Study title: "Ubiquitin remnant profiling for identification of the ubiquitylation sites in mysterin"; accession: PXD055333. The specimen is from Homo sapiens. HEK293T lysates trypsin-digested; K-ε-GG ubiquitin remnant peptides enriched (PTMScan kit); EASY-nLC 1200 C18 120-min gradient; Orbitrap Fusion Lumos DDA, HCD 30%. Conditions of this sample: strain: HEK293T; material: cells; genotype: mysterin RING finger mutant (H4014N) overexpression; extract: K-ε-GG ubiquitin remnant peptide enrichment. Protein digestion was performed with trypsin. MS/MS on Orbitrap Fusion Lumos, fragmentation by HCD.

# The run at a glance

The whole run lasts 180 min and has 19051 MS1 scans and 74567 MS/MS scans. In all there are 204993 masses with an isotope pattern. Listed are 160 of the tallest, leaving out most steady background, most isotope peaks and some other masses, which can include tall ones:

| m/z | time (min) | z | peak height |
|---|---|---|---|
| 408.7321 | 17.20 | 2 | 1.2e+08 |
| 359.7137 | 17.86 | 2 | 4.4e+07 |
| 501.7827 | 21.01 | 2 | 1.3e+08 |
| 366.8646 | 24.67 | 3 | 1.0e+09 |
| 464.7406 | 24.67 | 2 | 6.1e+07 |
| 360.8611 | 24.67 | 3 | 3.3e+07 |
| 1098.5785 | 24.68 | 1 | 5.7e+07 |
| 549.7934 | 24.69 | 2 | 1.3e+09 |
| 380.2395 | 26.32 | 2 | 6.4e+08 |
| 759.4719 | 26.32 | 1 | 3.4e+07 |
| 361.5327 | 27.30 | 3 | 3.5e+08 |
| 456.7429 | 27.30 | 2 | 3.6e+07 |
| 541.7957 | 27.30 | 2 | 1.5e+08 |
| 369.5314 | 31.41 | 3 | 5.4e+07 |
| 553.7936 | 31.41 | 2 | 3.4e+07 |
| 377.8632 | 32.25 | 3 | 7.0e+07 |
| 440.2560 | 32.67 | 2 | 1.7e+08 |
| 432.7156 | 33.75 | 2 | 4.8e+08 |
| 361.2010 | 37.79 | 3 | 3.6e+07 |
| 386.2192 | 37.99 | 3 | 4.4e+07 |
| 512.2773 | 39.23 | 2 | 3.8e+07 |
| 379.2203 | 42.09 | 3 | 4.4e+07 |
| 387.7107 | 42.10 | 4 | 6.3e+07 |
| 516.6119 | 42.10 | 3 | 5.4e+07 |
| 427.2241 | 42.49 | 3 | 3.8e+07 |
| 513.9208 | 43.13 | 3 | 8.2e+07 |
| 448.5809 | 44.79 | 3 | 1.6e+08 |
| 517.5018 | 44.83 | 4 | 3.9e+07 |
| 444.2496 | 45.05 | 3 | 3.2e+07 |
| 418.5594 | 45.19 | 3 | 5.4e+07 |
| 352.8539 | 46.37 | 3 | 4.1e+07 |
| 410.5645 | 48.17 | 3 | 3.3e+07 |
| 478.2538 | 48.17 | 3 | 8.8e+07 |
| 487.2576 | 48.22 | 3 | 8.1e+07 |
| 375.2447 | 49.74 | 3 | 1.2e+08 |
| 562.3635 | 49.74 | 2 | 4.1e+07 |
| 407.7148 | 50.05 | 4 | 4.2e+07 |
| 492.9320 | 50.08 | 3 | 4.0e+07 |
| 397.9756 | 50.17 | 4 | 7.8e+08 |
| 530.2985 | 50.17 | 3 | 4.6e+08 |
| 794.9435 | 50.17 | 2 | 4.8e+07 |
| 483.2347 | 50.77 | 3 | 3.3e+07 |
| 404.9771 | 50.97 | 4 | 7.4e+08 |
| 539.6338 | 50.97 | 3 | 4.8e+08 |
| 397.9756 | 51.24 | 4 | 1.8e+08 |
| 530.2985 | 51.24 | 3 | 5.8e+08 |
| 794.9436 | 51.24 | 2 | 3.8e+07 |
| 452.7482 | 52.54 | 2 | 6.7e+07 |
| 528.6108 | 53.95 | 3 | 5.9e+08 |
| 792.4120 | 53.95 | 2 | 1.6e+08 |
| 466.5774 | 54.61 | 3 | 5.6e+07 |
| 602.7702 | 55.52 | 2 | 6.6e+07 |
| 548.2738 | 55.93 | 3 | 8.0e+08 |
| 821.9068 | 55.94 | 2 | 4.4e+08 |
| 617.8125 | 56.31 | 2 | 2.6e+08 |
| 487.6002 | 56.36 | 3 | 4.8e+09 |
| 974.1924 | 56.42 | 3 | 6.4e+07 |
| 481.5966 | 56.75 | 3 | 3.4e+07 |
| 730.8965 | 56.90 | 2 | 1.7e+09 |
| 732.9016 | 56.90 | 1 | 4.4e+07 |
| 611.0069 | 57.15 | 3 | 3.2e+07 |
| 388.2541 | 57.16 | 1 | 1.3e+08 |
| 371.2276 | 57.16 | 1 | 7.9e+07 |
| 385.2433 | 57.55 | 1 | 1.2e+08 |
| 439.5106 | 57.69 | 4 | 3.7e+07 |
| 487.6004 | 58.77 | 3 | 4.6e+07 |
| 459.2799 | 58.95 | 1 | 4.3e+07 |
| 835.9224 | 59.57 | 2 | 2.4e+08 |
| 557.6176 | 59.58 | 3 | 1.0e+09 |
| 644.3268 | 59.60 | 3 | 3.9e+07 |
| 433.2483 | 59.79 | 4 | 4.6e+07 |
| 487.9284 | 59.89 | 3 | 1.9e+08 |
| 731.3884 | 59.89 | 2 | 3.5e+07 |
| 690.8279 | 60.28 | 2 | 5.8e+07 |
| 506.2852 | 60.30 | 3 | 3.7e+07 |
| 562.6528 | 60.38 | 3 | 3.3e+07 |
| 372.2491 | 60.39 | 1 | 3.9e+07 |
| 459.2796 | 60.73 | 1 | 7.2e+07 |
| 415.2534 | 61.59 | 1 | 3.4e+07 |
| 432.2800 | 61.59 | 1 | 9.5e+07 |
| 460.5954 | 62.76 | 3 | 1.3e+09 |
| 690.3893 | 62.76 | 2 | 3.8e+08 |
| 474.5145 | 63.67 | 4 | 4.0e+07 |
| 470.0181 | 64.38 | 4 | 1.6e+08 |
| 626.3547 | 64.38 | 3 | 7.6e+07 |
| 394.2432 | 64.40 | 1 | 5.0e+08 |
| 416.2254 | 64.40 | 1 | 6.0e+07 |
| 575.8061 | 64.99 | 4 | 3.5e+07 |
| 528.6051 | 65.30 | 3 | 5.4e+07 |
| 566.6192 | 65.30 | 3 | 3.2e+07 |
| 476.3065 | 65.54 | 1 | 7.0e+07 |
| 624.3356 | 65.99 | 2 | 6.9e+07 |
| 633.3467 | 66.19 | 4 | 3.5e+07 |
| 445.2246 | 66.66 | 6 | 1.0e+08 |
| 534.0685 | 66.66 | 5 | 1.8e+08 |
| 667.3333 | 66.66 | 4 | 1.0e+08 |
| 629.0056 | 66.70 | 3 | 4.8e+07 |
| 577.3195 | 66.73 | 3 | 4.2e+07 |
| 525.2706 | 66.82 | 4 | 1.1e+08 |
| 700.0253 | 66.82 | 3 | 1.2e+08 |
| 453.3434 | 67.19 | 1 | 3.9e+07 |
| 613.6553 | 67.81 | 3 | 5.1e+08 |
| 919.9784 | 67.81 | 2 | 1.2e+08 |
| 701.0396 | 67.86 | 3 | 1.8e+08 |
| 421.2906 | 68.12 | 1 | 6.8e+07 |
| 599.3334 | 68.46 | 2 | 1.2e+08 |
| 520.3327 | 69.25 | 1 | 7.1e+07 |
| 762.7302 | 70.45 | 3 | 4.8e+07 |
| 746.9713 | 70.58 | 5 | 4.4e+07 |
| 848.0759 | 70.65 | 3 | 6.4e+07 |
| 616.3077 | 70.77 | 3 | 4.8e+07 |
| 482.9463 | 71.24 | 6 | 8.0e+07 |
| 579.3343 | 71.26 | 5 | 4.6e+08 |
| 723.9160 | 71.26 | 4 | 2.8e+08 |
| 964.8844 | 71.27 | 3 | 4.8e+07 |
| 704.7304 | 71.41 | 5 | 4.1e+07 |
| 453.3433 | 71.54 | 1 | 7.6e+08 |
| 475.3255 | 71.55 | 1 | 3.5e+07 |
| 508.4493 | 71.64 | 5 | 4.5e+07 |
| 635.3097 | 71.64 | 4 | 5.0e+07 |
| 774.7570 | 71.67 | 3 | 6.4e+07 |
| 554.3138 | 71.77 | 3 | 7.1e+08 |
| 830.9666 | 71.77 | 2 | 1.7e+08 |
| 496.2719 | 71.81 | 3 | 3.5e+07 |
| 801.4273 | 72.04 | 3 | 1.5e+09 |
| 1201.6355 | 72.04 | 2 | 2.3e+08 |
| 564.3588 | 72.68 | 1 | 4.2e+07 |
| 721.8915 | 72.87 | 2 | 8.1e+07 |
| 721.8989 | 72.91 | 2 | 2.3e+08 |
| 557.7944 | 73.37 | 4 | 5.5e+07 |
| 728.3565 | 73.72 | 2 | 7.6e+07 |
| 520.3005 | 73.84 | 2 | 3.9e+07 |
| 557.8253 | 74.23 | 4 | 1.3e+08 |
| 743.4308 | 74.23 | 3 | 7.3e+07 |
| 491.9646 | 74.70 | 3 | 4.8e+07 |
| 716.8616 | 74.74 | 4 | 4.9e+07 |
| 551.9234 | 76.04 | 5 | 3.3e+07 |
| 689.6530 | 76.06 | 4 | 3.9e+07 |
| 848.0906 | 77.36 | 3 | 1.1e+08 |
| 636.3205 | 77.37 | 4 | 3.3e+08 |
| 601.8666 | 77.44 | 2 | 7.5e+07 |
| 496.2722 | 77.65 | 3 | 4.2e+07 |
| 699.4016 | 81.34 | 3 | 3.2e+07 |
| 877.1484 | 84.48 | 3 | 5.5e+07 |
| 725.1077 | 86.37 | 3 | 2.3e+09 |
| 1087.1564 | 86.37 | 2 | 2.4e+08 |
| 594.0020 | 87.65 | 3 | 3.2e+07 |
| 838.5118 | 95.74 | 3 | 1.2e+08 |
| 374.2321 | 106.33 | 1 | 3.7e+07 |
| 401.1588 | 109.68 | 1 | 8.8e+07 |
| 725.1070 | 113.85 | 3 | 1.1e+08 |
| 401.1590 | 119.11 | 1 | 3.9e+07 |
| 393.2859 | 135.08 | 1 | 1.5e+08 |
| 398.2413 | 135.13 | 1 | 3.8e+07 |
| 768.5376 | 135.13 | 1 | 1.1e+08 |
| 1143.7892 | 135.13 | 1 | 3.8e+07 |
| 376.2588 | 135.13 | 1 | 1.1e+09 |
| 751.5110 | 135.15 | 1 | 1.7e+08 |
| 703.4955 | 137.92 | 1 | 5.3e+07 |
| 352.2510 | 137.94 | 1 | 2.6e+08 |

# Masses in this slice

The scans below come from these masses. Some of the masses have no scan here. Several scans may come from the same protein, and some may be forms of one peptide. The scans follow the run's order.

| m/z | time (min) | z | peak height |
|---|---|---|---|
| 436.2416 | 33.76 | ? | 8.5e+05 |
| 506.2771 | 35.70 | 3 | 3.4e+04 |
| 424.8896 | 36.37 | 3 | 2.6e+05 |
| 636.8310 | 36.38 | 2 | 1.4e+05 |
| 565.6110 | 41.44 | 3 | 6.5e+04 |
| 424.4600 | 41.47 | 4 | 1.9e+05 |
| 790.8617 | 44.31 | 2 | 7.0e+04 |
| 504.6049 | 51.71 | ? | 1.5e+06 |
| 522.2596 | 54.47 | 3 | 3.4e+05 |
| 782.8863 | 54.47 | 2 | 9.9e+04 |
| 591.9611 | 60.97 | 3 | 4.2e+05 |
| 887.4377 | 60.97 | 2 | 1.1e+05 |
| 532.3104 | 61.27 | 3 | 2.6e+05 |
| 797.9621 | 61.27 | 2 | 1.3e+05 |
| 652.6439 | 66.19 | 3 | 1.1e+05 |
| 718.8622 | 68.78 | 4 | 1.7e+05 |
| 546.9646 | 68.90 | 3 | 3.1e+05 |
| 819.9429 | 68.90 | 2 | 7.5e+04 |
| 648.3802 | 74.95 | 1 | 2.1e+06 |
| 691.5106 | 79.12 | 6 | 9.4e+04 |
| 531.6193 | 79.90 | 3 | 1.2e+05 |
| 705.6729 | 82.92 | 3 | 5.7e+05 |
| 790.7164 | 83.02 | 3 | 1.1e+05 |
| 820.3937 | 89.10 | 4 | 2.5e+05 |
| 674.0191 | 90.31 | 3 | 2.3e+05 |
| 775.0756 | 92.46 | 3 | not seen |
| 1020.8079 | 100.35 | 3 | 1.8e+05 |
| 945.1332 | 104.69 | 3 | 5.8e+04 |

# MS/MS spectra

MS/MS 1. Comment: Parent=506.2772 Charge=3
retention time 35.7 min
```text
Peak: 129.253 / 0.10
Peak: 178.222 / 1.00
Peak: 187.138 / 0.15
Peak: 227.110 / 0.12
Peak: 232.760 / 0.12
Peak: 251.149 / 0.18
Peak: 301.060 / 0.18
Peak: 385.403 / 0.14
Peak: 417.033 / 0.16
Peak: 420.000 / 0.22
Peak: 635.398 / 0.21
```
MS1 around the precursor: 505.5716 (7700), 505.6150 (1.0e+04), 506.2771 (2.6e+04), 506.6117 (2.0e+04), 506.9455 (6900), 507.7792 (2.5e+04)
Peak annotations: 635.398: y5 | 251.149: b2
ID: LHQC[+57.0215]K[+114.0429]TPIIHR [0.60]
From: AP2-associated protein kinase 1 (AAK1, Q2M2I8) (or a close relative), if the peptide is right

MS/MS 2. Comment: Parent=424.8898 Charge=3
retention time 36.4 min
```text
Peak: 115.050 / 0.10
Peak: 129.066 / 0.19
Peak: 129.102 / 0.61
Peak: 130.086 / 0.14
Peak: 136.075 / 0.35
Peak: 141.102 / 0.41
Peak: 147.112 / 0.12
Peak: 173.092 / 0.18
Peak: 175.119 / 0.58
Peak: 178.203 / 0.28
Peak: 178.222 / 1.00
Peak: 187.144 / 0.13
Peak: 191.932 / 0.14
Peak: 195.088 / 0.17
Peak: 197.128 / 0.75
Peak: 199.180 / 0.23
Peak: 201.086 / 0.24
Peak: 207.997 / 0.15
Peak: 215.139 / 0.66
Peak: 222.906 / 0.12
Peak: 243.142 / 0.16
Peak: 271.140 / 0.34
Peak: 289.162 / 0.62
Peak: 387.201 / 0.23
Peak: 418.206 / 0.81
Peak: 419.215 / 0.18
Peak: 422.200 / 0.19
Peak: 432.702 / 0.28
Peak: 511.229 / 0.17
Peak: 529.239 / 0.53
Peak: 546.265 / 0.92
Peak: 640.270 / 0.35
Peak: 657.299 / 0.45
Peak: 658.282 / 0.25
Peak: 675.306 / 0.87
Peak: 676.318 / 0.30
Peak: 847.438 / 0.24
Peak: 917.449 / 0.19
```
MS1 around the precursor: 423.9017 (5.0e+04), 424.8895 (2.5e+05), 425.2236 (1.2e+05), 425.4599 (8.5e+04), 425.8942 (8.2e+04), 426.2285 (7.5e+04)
Peak annotations: 175.119: y1 | 289.162: y2 | 418.206: y3 | 546.265: y4 | 675.306: y5 | 917.449: y6 | 529.239: y4-17 | 657.299: y5-18 | 658.282: y5-17 | 215.139: a2 | 419.215: precursor-17^3
ID: EILK[+114.0429]EQENR [0.99]
From: Parkinson disease protein 7 (PARK7, Q99497)

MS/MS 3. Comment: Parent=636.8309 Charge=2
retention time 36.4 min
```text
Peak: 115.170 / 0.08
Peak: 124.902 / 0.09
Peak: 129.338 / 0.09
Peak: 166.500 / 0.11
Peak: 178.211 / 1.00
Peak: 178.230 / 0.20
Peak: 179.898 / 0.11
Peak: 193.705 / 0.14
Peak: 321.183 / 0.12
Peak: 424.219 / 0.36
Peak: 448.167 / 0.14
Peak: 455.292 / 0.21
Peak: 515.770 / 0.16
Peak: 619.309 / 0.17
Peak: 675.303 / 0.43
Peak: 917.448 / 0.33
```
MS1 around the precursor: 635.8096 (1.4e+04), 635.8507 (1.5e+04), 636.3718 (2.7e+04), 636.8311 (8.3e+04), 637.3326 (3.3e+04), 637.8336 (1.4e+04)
Peak annotations: 675.303: y5 | 917.448: y6 | 515.770: y7^2
ID: EILK[+114.0429]EQENR [0.90]
From: Parkinson disease protein 7 (PARK7, Q99497)

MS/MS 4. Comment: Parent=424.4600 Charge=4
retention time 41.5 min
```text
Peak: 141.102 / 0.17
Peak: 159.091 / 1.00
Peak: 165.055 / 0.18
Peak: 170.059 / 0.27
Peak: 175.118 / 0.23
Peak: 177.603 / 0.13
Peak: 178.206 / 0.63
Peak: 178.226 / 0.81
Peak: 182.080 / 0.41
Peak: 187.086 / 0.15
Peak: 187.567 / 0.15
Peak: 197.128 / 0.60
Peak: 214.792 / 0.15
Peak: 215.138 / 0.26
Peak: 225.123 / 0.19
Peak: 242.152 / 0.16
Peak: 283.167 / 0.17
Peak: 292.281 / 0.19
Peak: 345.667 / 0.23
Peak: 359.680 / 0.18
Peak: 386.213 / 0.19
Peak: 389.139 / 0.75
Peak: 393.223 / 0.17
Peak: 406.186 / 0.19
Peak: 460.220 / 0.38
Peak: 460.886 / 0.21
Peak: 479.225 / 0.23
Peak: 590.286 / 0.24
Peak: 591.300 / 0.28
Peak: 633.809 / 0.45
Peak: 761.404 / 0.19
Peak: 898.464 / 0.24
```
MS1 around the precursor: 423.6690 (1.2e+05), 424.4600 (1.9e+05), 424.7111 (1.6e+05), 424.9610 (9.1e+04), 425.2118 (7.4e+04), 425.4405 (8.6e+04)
Peak annotations: 175.118: y1 | 406.186: y3 | 761.404: y5 | 898.464: y6 | 590.286: y9^2 | 633.809: y10^2 | 225.123: b2-18 | 215.138: a2 | 159.091: Imm-W
ID: ELWSSGHHLK[+114.0429]AC[+57.0215]R [0.99]
From: WD repeat-containing protein 55 (WDR55, Q9H6Y2)

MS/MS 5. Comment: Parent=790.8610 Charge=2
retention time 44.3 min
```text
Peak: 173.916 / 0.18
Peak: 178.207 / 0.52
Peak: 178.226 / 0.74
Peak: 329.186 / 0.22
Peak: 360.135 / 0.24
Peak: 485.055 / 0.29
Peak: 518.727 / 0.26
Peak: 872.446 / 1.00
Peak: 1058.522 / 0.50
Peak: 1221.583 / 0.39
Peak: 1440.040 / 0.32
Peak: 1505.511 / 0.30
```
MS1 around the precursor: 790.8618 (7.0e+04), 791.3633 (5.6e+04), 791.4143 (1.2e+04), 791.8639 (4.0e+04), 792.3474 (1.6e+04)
Peak annotations: 872.446: y6 | 1058.522: y7 | 1221.583: y8 | 360.135: b3
ID: C[+57.0215]AQYWPQK[+114.0429]EEK [0.75]; or C[+57.0215]AQYWPQKEEK[+114.0429] [0.15]
These differ only in where the modification sits.
From: Tyrosine-protein phosphatase non-receptor type 1 (PTPN1, P18031)

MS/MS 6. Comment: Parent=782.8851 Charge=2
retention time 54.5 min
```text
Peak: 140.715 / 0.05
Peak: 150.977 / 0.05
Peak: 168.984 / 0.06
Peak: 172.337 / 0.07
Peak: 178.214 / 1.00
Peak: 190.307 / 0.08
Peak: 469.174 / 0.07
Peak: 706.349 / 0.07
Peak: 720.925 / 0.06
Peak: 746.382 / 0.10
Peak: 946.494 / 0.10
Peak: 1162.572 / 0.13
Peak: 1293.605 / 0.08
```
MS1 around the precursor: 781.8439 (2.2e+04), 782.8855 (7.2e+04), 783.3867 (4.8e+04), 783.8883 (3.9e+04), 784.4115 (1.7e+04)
Peak annotations: 746.382: y5 | 946.494: y7 | 1162.572: y9 | 1293.605: y10
ID: GTIMDTTVDVDK[+114.0429]R [0.90]
From: Dehydrogenase/reductase SDR family member 7B (DHRS7B, Q6IAN0)

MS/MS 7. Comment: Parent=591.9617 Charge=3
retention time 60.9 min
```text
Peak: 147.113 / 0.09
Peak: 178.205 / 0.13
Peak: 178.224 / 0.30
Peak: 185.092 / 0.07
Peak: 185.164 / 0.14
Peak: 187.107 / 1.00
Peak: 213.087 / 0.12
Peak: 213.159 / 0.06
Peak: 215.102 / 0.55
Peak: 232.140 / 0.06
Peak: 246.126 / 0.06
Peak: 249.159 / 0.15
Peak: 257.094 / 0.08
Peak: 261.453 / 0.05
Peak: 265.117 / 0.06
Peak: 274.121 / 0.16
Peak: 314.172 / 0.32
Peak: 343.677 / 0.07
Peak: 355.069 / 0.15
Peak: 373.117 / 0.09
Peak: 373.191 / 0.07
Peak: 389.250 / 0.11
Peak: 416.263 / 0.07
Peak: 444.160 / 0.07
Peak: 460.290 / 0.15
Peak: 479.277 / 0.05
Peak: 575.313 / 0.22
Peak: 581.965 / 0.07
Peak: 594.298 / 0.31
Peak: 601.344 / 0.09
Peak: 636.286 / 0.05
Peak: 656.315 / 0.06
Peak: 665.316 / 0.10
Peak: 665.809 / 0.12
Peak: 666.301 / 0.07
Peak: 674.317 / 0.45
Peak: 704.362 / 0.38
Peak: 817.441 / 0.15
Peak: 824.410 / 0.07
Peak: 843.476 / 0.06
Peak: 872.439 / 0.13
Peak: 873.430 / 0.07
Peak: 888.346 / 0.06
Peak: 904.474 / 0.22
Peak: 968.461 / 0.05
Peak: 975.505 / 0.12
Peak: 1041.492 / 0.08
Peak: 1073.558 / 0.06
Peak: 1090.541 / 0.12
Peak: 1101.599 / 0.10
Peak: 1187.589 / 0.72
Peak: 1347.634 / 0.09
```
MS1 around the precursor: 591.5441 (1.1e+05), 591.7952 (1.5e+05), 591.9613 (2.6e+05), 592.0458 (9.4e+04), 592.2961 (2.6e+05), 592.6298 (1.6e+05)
Peak annotations: 147.113: y1 | 389.250: y2 | 460.290: y3 | 575.313: y4 | 704.362: y5 | 817.441: y6 | 904.474: y7 | 975.505: y8 | 1090.541: y9 | 1187.589: y10 | 594.298: y10^2 | 1347.634: y11 | 674.317: y11^2 | 215.102: b2 | 314.172: b3 | 343.677: y5-18^2 | 665.316: y11-18^2 | 665.809: y11-17^2 | 187.107: a2 | 185.092: int PD-28 | 185.164: int VI-28 | 213.087: int PD | 213.159: int VI | 246.126: int IC[+57.0215]-28 | 274.121: int IC[+57.0215] | 373.117: int C[+57.0215]PD | 373.191: int VIC[+57.0215]
ID: DVVIC[+57.0215]PDASLEDAK[+114.0429]K [0.95]
From: Parkinson disease protein 7 (PARK7, Q99497)

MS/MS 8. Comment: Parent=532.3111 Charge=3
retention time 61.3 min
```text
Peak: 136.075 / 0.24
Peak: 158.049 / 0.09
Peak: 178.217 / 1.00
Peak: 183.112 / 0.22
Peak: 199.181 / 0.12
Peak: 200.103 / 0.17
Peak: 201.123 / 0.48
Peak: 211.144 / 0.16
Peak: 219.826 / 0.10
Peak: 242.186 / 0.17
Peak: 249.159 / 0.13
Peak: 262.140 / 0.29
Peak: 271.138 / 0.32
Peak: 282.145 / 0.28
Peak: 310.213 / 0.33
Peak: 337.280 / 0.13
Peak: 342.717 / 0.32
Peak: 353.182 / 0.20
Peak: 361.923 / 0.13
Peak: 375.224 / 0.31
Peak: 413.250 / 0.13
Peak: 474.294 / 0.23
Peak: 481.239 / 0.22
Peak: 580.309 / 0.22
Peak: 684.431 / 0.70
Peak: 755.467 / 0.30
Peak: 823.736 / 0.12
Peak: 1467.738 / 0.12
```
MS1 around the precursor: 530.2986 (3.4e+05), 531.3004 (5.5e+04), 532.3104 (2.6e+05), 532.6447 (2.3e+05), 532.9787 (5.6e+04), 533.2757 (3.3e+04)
Peak annotations: 262.140: y2 | 375.224: y3 | 474.294: y4 | 684.431: y6 | 342.717: y6^2 | 755.467: y7 | 282.145: b3-18 | 353.182: b4-18 | 481.239: b5-18 | 580.309: b6-18 | 201.123: a2 | 200.103: int AQ | 211.144: int PL | 242.186: int LK | 271.138: int AAQ | 310.213: int PLV | 413.250: int VK[+114.0429]A
ID: EVAAQVK[+114.0429]APLVLKD [0.90]
From: Parkinson disease protein 7 (PARK7, Q99497)

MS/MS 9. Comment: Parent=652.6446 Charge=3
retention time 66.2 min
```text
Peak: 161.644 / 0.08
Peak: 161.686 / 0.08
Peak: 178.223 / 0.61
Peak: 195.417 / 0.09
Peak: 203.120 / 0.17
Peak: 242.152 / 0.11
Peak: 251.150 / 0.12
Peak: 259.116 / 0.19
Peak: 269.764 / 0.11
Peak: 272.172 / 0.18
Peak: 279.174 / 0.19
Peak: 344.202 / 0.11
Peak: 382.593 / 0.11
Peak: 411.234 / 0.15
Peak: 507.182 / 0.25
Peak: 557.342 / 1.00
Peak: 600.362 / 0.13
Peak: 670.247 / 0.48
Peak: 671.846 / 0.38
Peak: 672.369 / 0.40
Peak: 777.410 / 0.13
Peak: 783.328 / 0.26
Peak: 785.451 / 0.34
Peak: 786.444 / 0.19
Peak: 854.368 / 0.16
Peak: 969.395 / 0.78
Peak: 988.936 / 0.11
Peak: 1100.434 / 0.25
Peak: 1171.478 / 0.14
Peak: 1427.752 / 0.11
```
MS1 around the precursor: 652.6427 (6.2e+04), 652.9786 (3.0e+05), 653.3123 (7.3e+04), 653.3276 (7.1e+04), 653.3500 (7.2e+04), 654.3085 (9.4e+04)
Peak annotations: 557.342: y4 | 279.174: y4^2 | 672.369: y5 | 785.451: y6 | 507.182: b4 | 670.247: b5 | 783.328: b6 | 854.368: b7 | 969.395: b8 | 1100.434: b9 | 1171.478: b10 | 411.234: int PAK[+114.0429]
ID: [-17.0265]-QHEEYIADMALDPAK[+114.0429]K [0.95]
From: WD repeat-containing protein 55 (WDR55, Q9H6Y2)

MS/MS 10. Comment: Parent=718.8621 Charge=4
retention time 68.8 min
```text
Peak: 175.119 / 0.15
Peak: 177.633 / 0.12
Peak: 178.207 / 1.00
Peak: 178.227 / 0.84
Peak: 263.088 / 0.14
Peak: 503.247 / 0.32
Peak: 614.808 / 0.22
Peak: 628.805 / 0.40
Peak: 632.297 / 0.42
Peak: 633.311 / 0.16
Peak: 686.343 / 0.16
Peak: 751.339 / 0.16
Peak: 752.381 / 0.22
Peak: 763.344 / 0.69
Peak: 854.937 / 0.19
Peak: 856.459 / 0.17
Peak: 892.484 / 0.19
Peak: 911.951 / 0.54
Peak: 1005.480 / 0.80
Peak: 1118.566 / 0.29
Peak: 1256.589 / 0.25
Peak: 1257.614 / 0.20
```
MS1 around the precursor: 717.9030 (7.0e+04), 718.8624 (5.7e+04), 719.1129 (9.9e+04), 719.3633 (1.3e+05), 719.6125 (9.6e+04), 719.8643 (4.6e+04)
Peak annotations: 175.119: y1 | 632.297: y5 | 763.344: y6 | 1005.480: y7 | 503.247: y7^2 | 1118.566: y8 | 752.381: y12^2 | 1256.589: b10 | 628.805: b10^2
ID: IKLHQEDNDYINASLIK[+114.0429]MEEAQR [0.90]
From: Tyrosine-protein phosphatase non-receptor type 1 (PTPN1, P18031)

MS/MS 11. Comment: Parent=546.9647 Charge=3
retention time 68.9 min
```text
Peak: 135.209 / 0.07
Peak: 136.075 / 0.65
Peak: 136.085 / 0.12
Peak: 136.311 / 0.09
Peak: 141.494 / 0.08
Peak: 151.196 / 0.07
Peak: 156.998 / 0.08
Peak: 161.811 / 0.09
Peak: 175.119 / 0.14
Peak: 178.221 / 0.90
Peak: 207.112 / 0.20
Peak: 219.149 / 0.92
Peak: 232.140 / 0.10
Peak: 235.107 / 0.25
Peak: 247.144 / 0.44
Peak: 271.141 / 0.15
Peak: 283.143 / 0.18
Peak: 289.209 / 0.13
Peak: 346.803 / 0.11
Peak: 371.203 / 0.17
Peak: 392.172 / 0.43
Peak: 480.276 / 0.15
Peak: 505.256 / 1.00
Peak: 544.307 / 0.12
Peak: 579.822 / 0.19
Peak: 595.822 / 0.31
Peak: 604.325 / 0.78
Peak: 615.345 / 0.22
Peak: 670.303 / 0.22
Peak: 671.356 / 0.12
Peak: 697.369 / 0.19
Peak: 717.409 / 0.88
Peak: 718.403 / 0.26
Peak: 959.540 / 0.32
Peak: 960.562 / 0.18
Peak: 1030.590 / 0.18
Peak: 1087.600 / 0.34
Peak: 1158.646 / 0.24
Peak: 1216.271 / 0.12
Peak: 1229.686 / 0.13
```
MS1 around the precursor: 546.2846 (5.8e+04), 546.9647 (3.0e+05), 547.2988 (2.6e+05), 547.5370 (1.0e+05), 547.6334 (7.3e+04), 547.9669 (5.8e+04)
Peak annotations: 175.119: y1 | 232.140: y2 | 392.172: y3 | 505.256: y4 | 604.325: y5 | 717.409: y6 | 959.540: y7 | 480.276: y7^2 | 1030.590: y8 | 1087.600: y9 | 544.307: y9^2 | 1158.646: y10 | 579.822: y10^2 | 1229.686: y11 | 615.345: y11^2 | 247.144: b2 | 219.149: a2 | 207.112: int YA-28 | 235.107: int YA | 271.141: int AAGA | 371.203: int GAK[+114.0429] | 136.075: Imm-Y
ID: VFYAAGAK[+114.0429]LVLC[+57.0215]GR [0.99]
From: Dehydrogenase/reductase SDR family member 7B (DHRS7B, Q6IAN0)

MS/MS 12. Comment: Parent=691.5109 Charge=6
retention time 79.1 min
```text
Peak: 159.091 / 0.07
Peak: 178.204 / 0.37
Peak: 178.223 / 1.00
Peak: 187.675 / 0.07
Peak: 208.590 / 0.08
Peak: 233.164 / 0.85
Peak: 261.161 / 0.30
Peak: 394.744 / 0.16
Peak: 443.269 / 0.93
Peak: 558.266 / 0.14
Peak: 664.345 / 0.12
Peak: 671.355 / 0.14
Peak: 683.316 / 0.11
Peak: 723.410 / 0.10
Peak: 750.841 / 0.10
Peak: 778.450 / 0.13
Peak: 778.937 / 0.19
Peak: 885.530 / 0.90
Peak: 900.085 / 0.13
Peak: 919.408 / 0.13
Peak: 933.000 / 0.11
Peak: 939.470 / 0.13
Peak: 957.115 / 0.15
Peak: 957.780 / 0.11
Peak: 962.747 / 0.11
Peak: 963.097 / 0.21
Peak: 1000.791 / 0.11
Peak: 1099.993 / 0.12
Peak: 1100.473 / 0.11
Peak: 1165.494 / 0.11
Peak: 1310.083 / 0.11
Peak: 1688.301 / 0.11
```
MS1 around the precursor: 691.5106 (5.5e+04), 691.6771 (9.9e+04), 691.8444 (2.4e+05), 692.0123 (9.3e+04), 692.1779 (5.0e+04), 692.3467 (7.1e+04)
Peak annotations: 394.744: y7^2 | 885.530: y8 | 443.269: y8^2 | 778.450: y14^2 | 261.161: b2 | 1165.494: b19-17^2 | 233.164: a2 | 558.266: int WK[+114.0429]E | 671.355: int WK[+114.0429]EL | 159.091: Imm-W
ID: FIMGDSSVQDQWK[+114.0429]ELSHEDLEPPPEHIPPPPRPPK [0.60]
From: Tyrosine-protein phosphatase non-receptor type 1 (PTPN1, P18031), if the peptide is right

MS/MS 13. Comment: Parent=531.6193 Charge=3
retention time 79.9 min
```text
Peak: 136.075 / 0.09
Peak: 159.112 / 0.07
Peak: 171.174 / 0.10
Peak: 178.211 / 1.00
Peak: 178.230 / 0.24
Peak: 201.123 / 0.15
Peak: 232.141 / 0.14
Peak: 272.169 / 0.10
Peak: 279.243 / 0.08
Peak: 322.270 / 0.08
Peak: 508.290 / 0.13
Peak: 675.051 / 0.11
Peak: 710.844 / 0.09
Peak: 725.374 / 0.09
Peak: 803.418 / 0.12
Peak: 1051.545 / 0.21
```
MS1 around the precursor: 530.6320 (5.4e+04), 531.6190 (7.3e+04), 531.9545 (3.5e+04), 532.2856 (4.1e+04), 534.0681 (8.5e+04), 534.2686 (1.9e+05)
Peak annotations: 232.141: y2 | 508.290: y4 | 1051.545: y7 | 201.123: b2 | 136.075: Imm-Y
ID: LSDLLDWK[+114.0429]YLGR [0.90]
From: Glycogen [starch] synthase, muscle (GYS1, P13807)

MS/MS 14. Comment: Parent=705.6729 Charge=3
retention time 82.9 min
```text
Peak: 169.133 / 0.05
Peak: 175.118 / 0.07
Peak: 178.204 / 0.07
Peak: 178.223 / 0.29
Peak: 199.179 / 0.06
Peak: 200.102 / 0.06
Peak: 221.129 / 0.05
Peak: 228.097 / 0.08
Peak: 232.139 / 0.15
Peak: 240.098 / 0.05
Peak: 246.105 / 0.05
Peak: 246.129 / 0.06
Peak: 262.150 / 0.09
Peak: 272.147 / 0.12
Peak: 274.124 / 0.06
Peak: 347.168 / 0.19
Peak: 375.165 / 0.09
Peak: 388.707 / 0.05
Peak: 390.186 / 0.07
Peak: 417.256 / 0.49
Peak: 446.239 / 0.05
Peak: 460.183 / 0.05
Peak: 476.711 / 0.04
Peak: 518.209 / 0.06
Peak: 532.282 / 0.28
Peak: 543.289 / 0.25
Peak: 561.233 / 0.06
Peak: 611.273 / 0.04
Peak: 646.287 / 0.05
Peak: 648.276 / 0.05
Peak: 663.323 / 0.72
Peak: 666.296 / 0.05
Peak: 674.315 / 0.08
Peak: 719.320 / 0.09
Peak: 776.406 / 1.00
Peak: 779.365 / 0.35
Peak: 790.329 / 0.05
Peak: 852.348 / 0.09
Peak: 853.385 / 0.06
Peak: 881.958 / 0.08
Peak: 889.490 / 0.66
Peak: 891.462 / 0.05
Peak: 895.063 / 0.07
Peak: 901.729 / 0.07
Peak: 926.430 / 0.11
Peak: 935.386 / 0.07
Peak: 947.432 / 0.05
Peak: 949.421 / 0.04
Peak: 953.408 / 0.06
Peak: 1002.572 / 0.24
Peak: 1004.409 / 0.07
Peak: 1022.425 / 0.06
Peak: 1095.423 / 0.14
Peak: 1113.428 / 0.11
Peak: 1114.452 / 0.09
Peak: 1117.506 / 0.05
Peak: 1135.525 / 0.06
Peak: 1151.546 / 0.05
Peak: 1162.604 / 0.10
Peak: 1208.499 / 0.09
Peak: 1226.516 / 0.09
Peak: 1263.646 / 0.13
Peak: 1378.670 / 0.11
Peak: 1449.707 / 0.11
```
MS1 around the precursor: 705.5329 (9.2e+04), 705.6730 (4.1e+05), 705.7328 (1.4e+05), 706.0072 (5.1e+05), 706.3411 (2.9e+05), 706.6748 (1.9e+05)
Peak annotations: 175.118: y1 | 417.256: y2 | 532.282: y3 | 663.323: y4 | 776.406: y5 | 388.707: y5^2 | 889.490: y6 | 1002.572: y7 | 1162.604: y8 | 1263.646: y9 | 1378.670: y10 | 1449.707: y11 | 246.105: b3 | 666.296: b6 | 852.348: b8 | 953.408: b9 | 1113.428: b10 | 1226.516: b11 | 228.097: b3-18 | 375.165: b4-18 | 648.276: b6-18 | 719.320: b7-18 | 935.386: b9-18 | 1095.423: b10-18 | 1208.499: b11-18 | 274.124: int C[+57.0215]L | 460.183: int C[+57.0215]LAD
ID: SGTFC[+57.0215]LADTC[+57.0215]LLLMDK[+114.0429]R [0.99]
From: Tyrosine-protein phosphatase non-receptor type 1 (PTPN1, P18031)

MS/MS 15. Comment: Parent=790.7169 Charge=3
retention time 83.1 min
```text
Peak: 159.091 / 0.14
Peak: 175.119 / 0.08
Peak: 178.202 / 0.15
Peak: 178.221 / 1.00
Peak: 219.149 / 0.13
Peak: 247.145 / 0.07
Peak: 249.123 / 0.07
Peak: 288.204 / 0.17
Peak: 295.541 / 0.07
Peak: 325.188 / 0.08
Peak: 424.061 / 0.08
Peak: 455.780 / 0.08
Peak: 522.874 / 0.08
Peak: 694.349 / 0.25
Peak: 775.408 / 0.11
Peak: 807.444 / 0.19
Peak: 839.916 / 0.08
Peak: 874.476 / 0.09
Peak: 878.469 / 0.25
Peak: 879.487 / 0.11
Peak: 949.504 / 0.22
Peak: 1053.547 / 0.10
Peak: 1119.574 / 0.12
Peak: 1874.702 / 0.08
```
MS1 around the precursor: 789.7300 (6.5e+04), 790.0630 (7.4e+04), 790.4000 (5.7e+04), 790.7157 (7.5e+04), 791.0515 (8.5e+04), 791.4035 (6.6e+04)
Peak annotations: 175.119: y1 | 288.204: y2 | 694.349: y5 | 807.444: y6 | 878.469: y7 | 949.504: y8 | 249.123: a2 | 159.091: Imm-W
ID: EFEQIDK[+114.0429]SGSWAAIYQDIR [0.90]
From: Tyrosine-protein phosphatase non-receptor type 1 (PTPN1, P18031)

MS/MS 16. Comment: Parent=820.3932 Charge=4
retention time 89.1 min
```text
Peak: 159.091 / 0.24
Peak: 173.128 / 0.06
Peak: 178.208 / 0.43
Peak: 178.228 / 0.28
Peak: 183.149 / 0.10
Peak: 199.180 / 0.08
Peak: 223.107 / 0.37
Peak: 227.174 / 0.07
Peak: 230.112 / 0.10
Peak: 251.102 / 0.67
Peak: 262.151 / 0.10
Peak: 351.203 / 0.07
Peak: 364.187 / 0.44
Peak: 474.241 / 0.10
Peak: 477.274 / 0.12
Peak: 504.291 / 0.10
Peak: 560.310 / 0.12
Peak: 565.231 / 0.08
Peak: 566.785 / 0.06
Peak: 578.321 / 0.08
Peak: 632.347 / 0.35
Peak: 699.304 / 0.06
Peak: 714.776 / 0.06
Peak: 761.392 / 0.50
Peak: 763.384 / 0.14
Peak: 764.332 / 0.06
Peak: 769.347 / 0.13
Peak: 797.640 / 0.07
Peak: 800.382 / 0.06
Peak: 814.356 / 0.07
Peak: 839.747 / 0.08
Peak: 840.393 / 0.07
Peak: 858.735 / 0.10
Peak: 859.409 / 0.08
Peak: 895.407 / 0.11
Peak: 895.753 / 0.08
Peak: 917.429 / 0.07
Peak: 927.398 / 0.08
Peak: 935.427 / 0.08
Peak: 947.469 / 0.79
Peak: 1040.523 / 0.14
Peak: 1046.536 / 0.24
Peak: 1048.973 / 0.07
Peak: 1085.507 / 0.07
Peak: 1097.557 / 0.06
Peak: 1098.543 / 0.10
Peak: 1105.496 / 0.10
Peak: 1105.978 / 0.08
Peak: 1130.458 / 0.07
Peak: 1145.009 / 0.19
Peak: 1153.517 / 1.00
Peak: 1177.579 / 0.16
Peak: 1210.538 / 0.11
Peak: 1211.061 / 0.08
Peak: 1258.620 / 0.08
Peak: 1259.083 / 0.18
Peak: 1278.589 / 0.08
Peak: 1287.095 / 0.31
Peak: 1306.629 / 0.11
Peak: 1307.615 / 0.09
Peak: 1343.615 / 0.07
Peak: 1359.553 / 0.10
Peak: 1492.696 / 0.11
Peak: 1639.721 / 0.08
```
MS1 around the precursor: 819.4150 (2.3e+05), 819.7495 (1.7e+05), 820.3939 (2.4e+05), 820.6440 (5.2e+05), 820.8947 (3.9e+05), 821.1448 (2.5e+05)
Peak annotations: 262.151: y2 | 504.291: y3 | 632.347: y4 | 761.392: y5 | 947.469: y6 | 474.241: y6^2 | 1046.536: y7 | 1177.579: y8 | 1306.629: y9 | 1492.696: y10 | 917.429: y13^2 | 1153.517: y17^2 | 769.347: y17^3 | 1287.095: y20^2 | 251.102: b2 | 364.187: b3 | 477.274: b4 | 578.321: b5 | 1145.009: y17-17^2 | 1278.589: y20-17^2 | 560.310: b5-18 | 223.107: a2 | 199.180: int IL-28 | 227.174: int IL | 230.112: int TQ | 159.091: Imm-W
ID: SYILTQGPLPNTC[+57.0215]GHFWEMVWEQK[+114.0429]SR [0.99]
From: Tyrosine-protein phosphatase non-receptor type 1 (PTPN1, P18031)

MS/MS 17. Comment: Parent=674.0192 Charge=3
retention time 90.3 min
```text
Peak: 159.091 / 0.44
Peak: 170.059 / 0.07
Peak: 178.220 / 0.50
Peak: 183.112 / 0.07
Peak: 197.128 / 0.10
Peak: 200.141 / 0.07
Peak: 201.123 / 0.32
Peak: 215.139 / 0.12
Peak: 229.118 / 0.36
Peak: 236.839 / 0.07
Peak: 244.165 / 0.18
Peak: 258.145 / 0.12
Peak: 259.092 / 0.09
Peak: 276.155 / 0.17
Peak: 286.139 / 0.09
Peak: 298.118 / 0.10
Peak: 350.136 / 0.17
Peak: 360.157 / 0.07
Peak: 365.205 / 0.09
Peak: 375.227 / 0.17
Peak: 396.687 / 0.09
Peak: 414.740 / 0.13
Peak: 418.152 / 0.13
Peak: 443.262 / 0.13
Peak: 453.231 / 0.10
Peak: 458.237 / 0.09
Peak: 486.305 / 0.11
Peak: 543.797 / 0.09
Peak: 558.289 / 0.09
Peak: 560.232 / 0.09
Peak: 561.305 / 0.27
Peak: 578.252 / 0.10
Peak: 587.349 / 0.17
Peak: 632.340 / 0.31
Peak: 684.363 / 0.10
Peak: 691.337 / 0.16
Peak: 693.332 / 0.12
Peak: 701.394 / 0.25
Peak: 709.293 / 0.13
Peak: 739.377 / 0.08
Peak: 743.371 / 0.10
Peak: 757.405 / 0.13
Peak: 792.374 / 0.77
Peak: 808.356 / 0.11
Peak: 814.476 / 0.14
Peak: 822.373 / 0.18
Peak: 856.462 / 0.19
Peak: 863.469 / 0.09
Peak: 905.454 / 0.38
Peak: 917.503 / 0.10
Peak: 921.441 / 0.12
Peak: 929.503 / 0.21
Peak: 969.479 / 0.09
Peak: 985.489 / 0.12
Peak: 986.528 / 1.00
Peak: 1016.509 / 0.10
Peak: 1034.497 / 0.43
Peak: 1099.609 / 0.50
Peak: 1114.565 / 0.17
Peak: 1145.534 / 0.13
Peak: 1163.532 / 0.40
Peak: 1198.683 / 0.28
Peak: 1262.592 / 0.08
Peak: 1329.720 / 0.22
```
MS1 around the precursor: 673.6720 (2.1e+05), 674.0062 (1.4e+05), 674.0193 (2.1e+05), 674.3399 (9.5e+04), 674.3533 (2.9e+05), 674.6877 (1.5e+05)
Peak annotations: 244.165: y2 | 486.305: y3 | 587.349: y4 | 701.394: y5 | 814.476: y6 | 929.503: y7 | 986.528: y8 | 1099.609: y9 | 1198.683: y10 | 1329.720: y11 | 229.118: b2 | 578.252: b5 | 691.337: b6 | 822.373: b7 | 921.441: b8 | 684.363: y5-17 | 560.232: b5-18 | 1016.509: b9-18 | 201.123: a2 | 286.139: int LGD | 350.136: int DFS | 360.157: int DIM | 458.237: int NTK[+114.0429]
ID: IDFSDIMVLGDINTK[+114.0429]PK [0.99]
From: Solute carrier family 12 member 2 (SLC12A2, P55011)

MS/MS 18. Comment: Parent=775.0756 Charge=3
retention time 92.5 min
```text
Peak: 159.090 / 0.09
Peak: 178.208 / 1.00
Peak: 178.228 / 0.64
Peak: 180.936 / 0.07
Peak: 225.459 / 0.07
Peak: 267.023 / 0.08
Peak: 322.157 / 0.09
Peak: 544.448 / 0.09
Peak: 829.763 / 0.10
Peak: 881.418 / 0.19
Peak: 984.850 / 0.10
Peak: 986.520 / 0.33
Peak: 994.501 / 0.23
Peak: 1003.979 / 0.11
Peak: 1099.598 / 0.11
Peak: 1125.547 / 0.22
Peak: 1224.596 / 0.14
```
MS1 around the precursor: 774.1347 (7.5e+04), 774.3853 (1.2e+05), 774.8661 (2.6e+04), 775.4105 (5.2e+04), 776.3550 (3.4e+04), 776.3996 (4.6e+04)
Against scan 17, the neutral mass is about 303.17 Da heavier. Shared peaks include that scan's y8 and y9. Shifted by that mass: that scan's b5 to 881.418 (b7 here), b6 to 994.501 (b8 here), b7 to 1125.547 (b9 here), b8 to 1224.596 (b10 here).
Peak annotations: 986.520: y8 | 1099.598: y9 | 881.418: b7 | 994.501: b8 | 1125.547: b9 | 1224.596: b10
ID: FRIDFSDIMVLGDINTK[+114.0429]PK [0.85]
From: Solute carrier family 12 member 2 (SLC12A2, P55011)

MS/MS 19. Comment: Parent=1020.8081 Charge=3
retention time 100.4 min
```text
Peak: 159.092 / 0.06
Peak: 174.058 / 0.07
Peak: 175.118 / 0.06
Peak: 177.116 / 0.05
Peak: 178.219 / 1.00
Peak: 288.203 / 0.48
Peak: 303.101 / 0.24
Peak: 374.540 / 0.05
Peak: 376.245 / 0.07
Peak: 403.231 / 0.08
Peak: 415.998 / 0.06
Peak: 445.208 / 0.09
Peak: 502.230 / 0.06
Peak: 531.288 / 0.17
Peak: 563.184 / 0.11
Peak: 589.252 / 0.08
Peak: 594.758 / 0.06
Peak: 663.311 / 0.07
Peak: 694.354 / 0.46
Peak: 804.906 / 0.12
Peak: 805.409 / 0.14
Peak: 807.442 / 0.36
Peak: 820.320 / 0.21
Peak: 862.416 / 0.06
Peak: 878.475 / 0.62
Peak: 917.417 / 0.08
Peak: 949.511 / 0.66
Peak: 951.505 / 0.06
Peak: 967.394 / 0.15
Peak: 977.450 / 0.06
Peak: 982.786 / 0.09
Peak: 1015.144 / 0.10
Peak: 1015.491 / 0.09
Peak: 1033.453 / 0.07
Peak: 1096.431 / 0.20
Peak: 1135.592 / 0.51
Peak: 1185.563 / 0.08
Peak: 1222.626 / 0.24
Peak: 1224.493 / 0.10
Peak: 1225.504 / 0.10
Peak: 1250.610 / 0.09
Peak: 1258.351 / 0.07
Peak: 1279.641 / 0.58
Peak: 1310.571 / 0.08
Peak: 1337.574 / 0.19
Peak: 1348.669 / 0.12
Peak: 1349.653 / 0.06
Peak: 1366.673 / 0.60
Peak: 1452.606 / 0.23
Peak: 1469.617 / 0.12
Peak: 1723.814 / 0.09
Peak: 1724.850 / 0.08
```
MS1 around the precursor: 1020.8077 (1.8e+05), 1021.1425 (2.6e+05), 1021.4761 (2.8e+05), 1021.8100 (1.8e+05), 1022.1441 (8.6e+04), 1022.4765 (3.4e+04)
Compared with scan 15, this peptide measures about 690.27 Da heavier. Shared peaks include that scan's y1, y2, y5, y6, y7 and y8.
Peak annotations: 175.118: y1 | 288.203: y2 | 403.231: y3 | 531.288: y4 | 694.354: y5 | 807.442: y6 | 878.475: y7 | 949.511: y8 | 1135.592: y9 | 1222.626: y10 | 1279.641: y11 | 1366.673: y12 | 804.906: y13^2 | 862.416: y14^2 | 1185.563: y19^2 | 174.058: b1 | 303.101: b2 | 563.184: b4 | 820.320: b6 | 967.394: b7 | 1096.431: b8 | 1224.493: b9 | 1337.574: b10 | 1452.606: b11 | 1348.669: y12-18 | 1349.653: y12-17 | 1015.144: precursor-17^3 | 445.208: int DK[+114.0429]S | 159.092: Imm-W | 805.409: y13^2+i | 1225.504: b9+i
ID: [+42.0106]-MEMEKEFEQIDK[+114.0429]SGSWAAIYQDIR [0.99]
From: Tyrosine-protein phosphatase non-receptor type 1 (PTPN1, P18031)

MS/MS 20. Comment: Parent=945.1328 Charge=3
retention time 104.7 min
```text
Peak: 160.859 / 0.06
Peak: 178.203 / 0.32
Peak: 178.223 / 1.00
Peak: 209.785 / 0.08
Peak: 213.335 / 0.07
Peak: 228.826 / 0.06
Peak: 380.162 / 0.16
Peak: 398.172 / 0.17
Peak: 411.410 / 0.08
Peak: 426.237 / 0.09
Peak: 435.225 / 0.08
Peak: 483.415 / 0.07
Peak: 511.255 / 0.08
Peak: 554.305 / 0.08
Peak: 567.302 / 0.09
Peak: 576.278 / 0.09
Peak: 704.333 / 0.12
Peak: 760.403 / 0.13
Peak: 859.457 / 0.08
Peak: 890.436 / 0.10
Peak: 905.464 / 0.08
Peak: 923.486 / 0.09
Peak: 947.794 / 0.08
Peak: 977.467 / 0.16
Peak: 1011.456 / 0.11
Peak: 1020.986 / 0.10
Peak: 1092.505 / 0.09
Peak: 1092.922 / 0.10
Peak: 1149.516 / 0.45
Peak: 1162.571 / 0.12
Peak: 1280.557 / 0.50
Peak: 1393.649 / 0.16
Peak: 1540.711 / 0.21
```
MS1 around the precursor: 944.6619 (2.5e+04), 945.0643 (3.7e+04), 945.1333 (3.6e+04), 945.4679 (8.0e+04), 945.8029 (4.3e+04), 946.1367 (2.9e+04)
Peak annotations: 576.278: y4 | 704.333: y5 | 890.436: y7 | 977.467: y8 | 1092.505: y9 | 1149.516: y10 | 1280.557: y11 | 1393.649: y12 | 1540.711: y13 | 398.172: b3 | 511.255: b4 | 923.486: b8 | 380.162: b3-18 | 435.225: int SYLA
ID: FSYLAVIEGAK[+114.0429]FIMGDSSVQDQWK [0.99]
From: Tyrosine-protein phosphatase non-receptor type 1 (PTPN1, P18031)

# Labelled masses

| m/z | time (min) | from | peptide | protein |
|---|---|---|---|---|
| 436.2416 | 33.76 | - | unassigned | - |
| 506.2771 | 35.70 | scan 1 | LHQC[+57.0215]K[+114.0429]TPIIHR (uncertain) | AAK1 (or a close relative), if the peptide is right |
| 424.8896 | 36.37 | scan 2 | EILK[+114.0429]EQENR | PARK7 |
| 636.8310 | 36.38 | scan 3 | EILK[+114.0429]EQENR | PARK7 |
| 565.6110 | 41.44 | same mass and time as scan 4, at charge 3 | ELWSSGHHLK[+114.0429]AC[+57.0215]R | WDR55 |
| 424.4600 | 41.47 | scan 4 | ELWSSGHHLK[+114.0429]AC[+57.0215]R | WDR55 |
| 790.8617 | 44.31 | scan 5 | C[+57.0215]AQYWPQK[+114.0429]EEK (site uncertain) | PTPN1 |
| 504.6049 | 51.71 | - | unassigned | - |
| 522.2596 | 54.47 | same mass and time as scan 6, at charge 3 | GTIMDTTVDVDK[+114.0429]R | DHRS7B |
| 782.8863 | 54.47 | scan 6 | GTIMDTTVDVDK[+114.0429]R | DHRS7B |
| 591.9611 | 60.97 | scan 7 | DVVIC[+57.0215]PDASLEDAK[+114.0429]K | PARK7 |
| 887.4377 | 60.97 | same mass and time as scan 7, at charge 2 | DVVIC[+57.0215]PDASLEDAK[+114.0429]K | PARK7 |
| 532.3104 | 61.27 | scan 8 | EVAAQVK[+114.0429]APLVLKD | PARK7 |
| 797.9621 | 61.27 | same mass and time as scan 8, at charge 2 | EVAAQVK[+114.0429]APLVLKD | PARK7 |
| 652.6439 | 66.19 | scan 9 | [-17.0265]-QHEEYIADMALDPAK[+114.0429]K | WDR55 |
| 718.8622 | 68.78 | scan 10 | IKLHQEDNDYINASLIK[+114.0429]MEEAQR | PTPN1 |
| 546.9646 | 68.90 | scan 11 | VFYAAGAK[+114.0429]LVLC[+57.0215]GR | DHRS7B |
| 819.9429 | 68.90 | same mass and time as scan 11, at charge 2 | VFYAAGAK[+114.0429]LVLC[+57.0215]GR | DHRS7B |
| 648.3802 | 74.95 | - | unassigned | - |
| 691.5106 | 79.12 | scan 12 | FIMGDSSVQDQWK[+114.0429]ELSHEDLEPPPEHIPPPPRPPK (uncertain) | PTPN1, if the peptide is right |
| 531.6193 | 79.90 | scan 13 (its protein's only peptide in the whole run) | LSDLLDWK[+114.0429]YLGR | GYS1 (rests on one peptide) |
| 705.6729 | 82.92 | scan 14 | SGTFC[+57.0215]LADTC[+57.0215]LLLMDK[+114.0429]R | PTPN1 |
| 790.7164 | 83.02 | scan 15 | EFEQIDK[+114.0429]SGSWAAIYQDIR | PTPN1 |
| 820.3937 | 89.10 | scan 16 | SYILTQGPLPNTC[+57.0215]GHFWEMVWEQK[+114.0429]SR | PTPN1 |
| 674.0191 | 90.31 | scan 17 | IDFSDIMVLGDINTK[+114.0429]PK | SLC12A2 |
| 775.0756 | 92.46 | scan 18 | FRIDFSDIMVLGDINTK[+114.0429]PK | SLC12A2 |
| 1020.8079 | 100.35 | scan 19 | [+42.0106]-MEMEKEFEQIDK[+114.0429]SGSWAAIYQDIR | PTPN1 |
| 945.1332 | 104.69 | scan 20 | FSYLAVIEGAK[+114.0429]FIMGDSSVQDQWK | PTPN1 |

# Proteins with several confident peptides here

- Scans 2, 3, 7 and 8: 3 peptides of Parkinson disease protein 7 (PARK7, Q99497). These scans cover residues 49-63, 90-98 and 176-189 of its 189 residues.
- Scans 4 and 9: 2 peptides of WD repeat-containing protein 55 (WDR55, Q9H6Y2). These scans cover residues 76-88 and 166-181 of its 383 residues.
- Scans 5, 10, 14, 15, 16, 19 and 20: 7 peptides of Tyrosine-protein phosphatase non-receptor type 1 (PTPN1, P18031). These scans cover residues 1-24, 57-105, 121-131, 222-238 and 269-292 of its 435 residues. Scan 12 may belong here too.
- Scans 6 and 11: 2 peptides of Dehydrogenase/reductase SDR family member 7B (DHRS7B, Q6IAN0). These scans cover residues 71-84 and 149-161 of its 325 residues.
- Scans 17 and 18: 2 peptides of Solute carrier family 12 member 2 (SLC12A2, P55011). These scans cover residues 1079-1097 of its 1212 residues.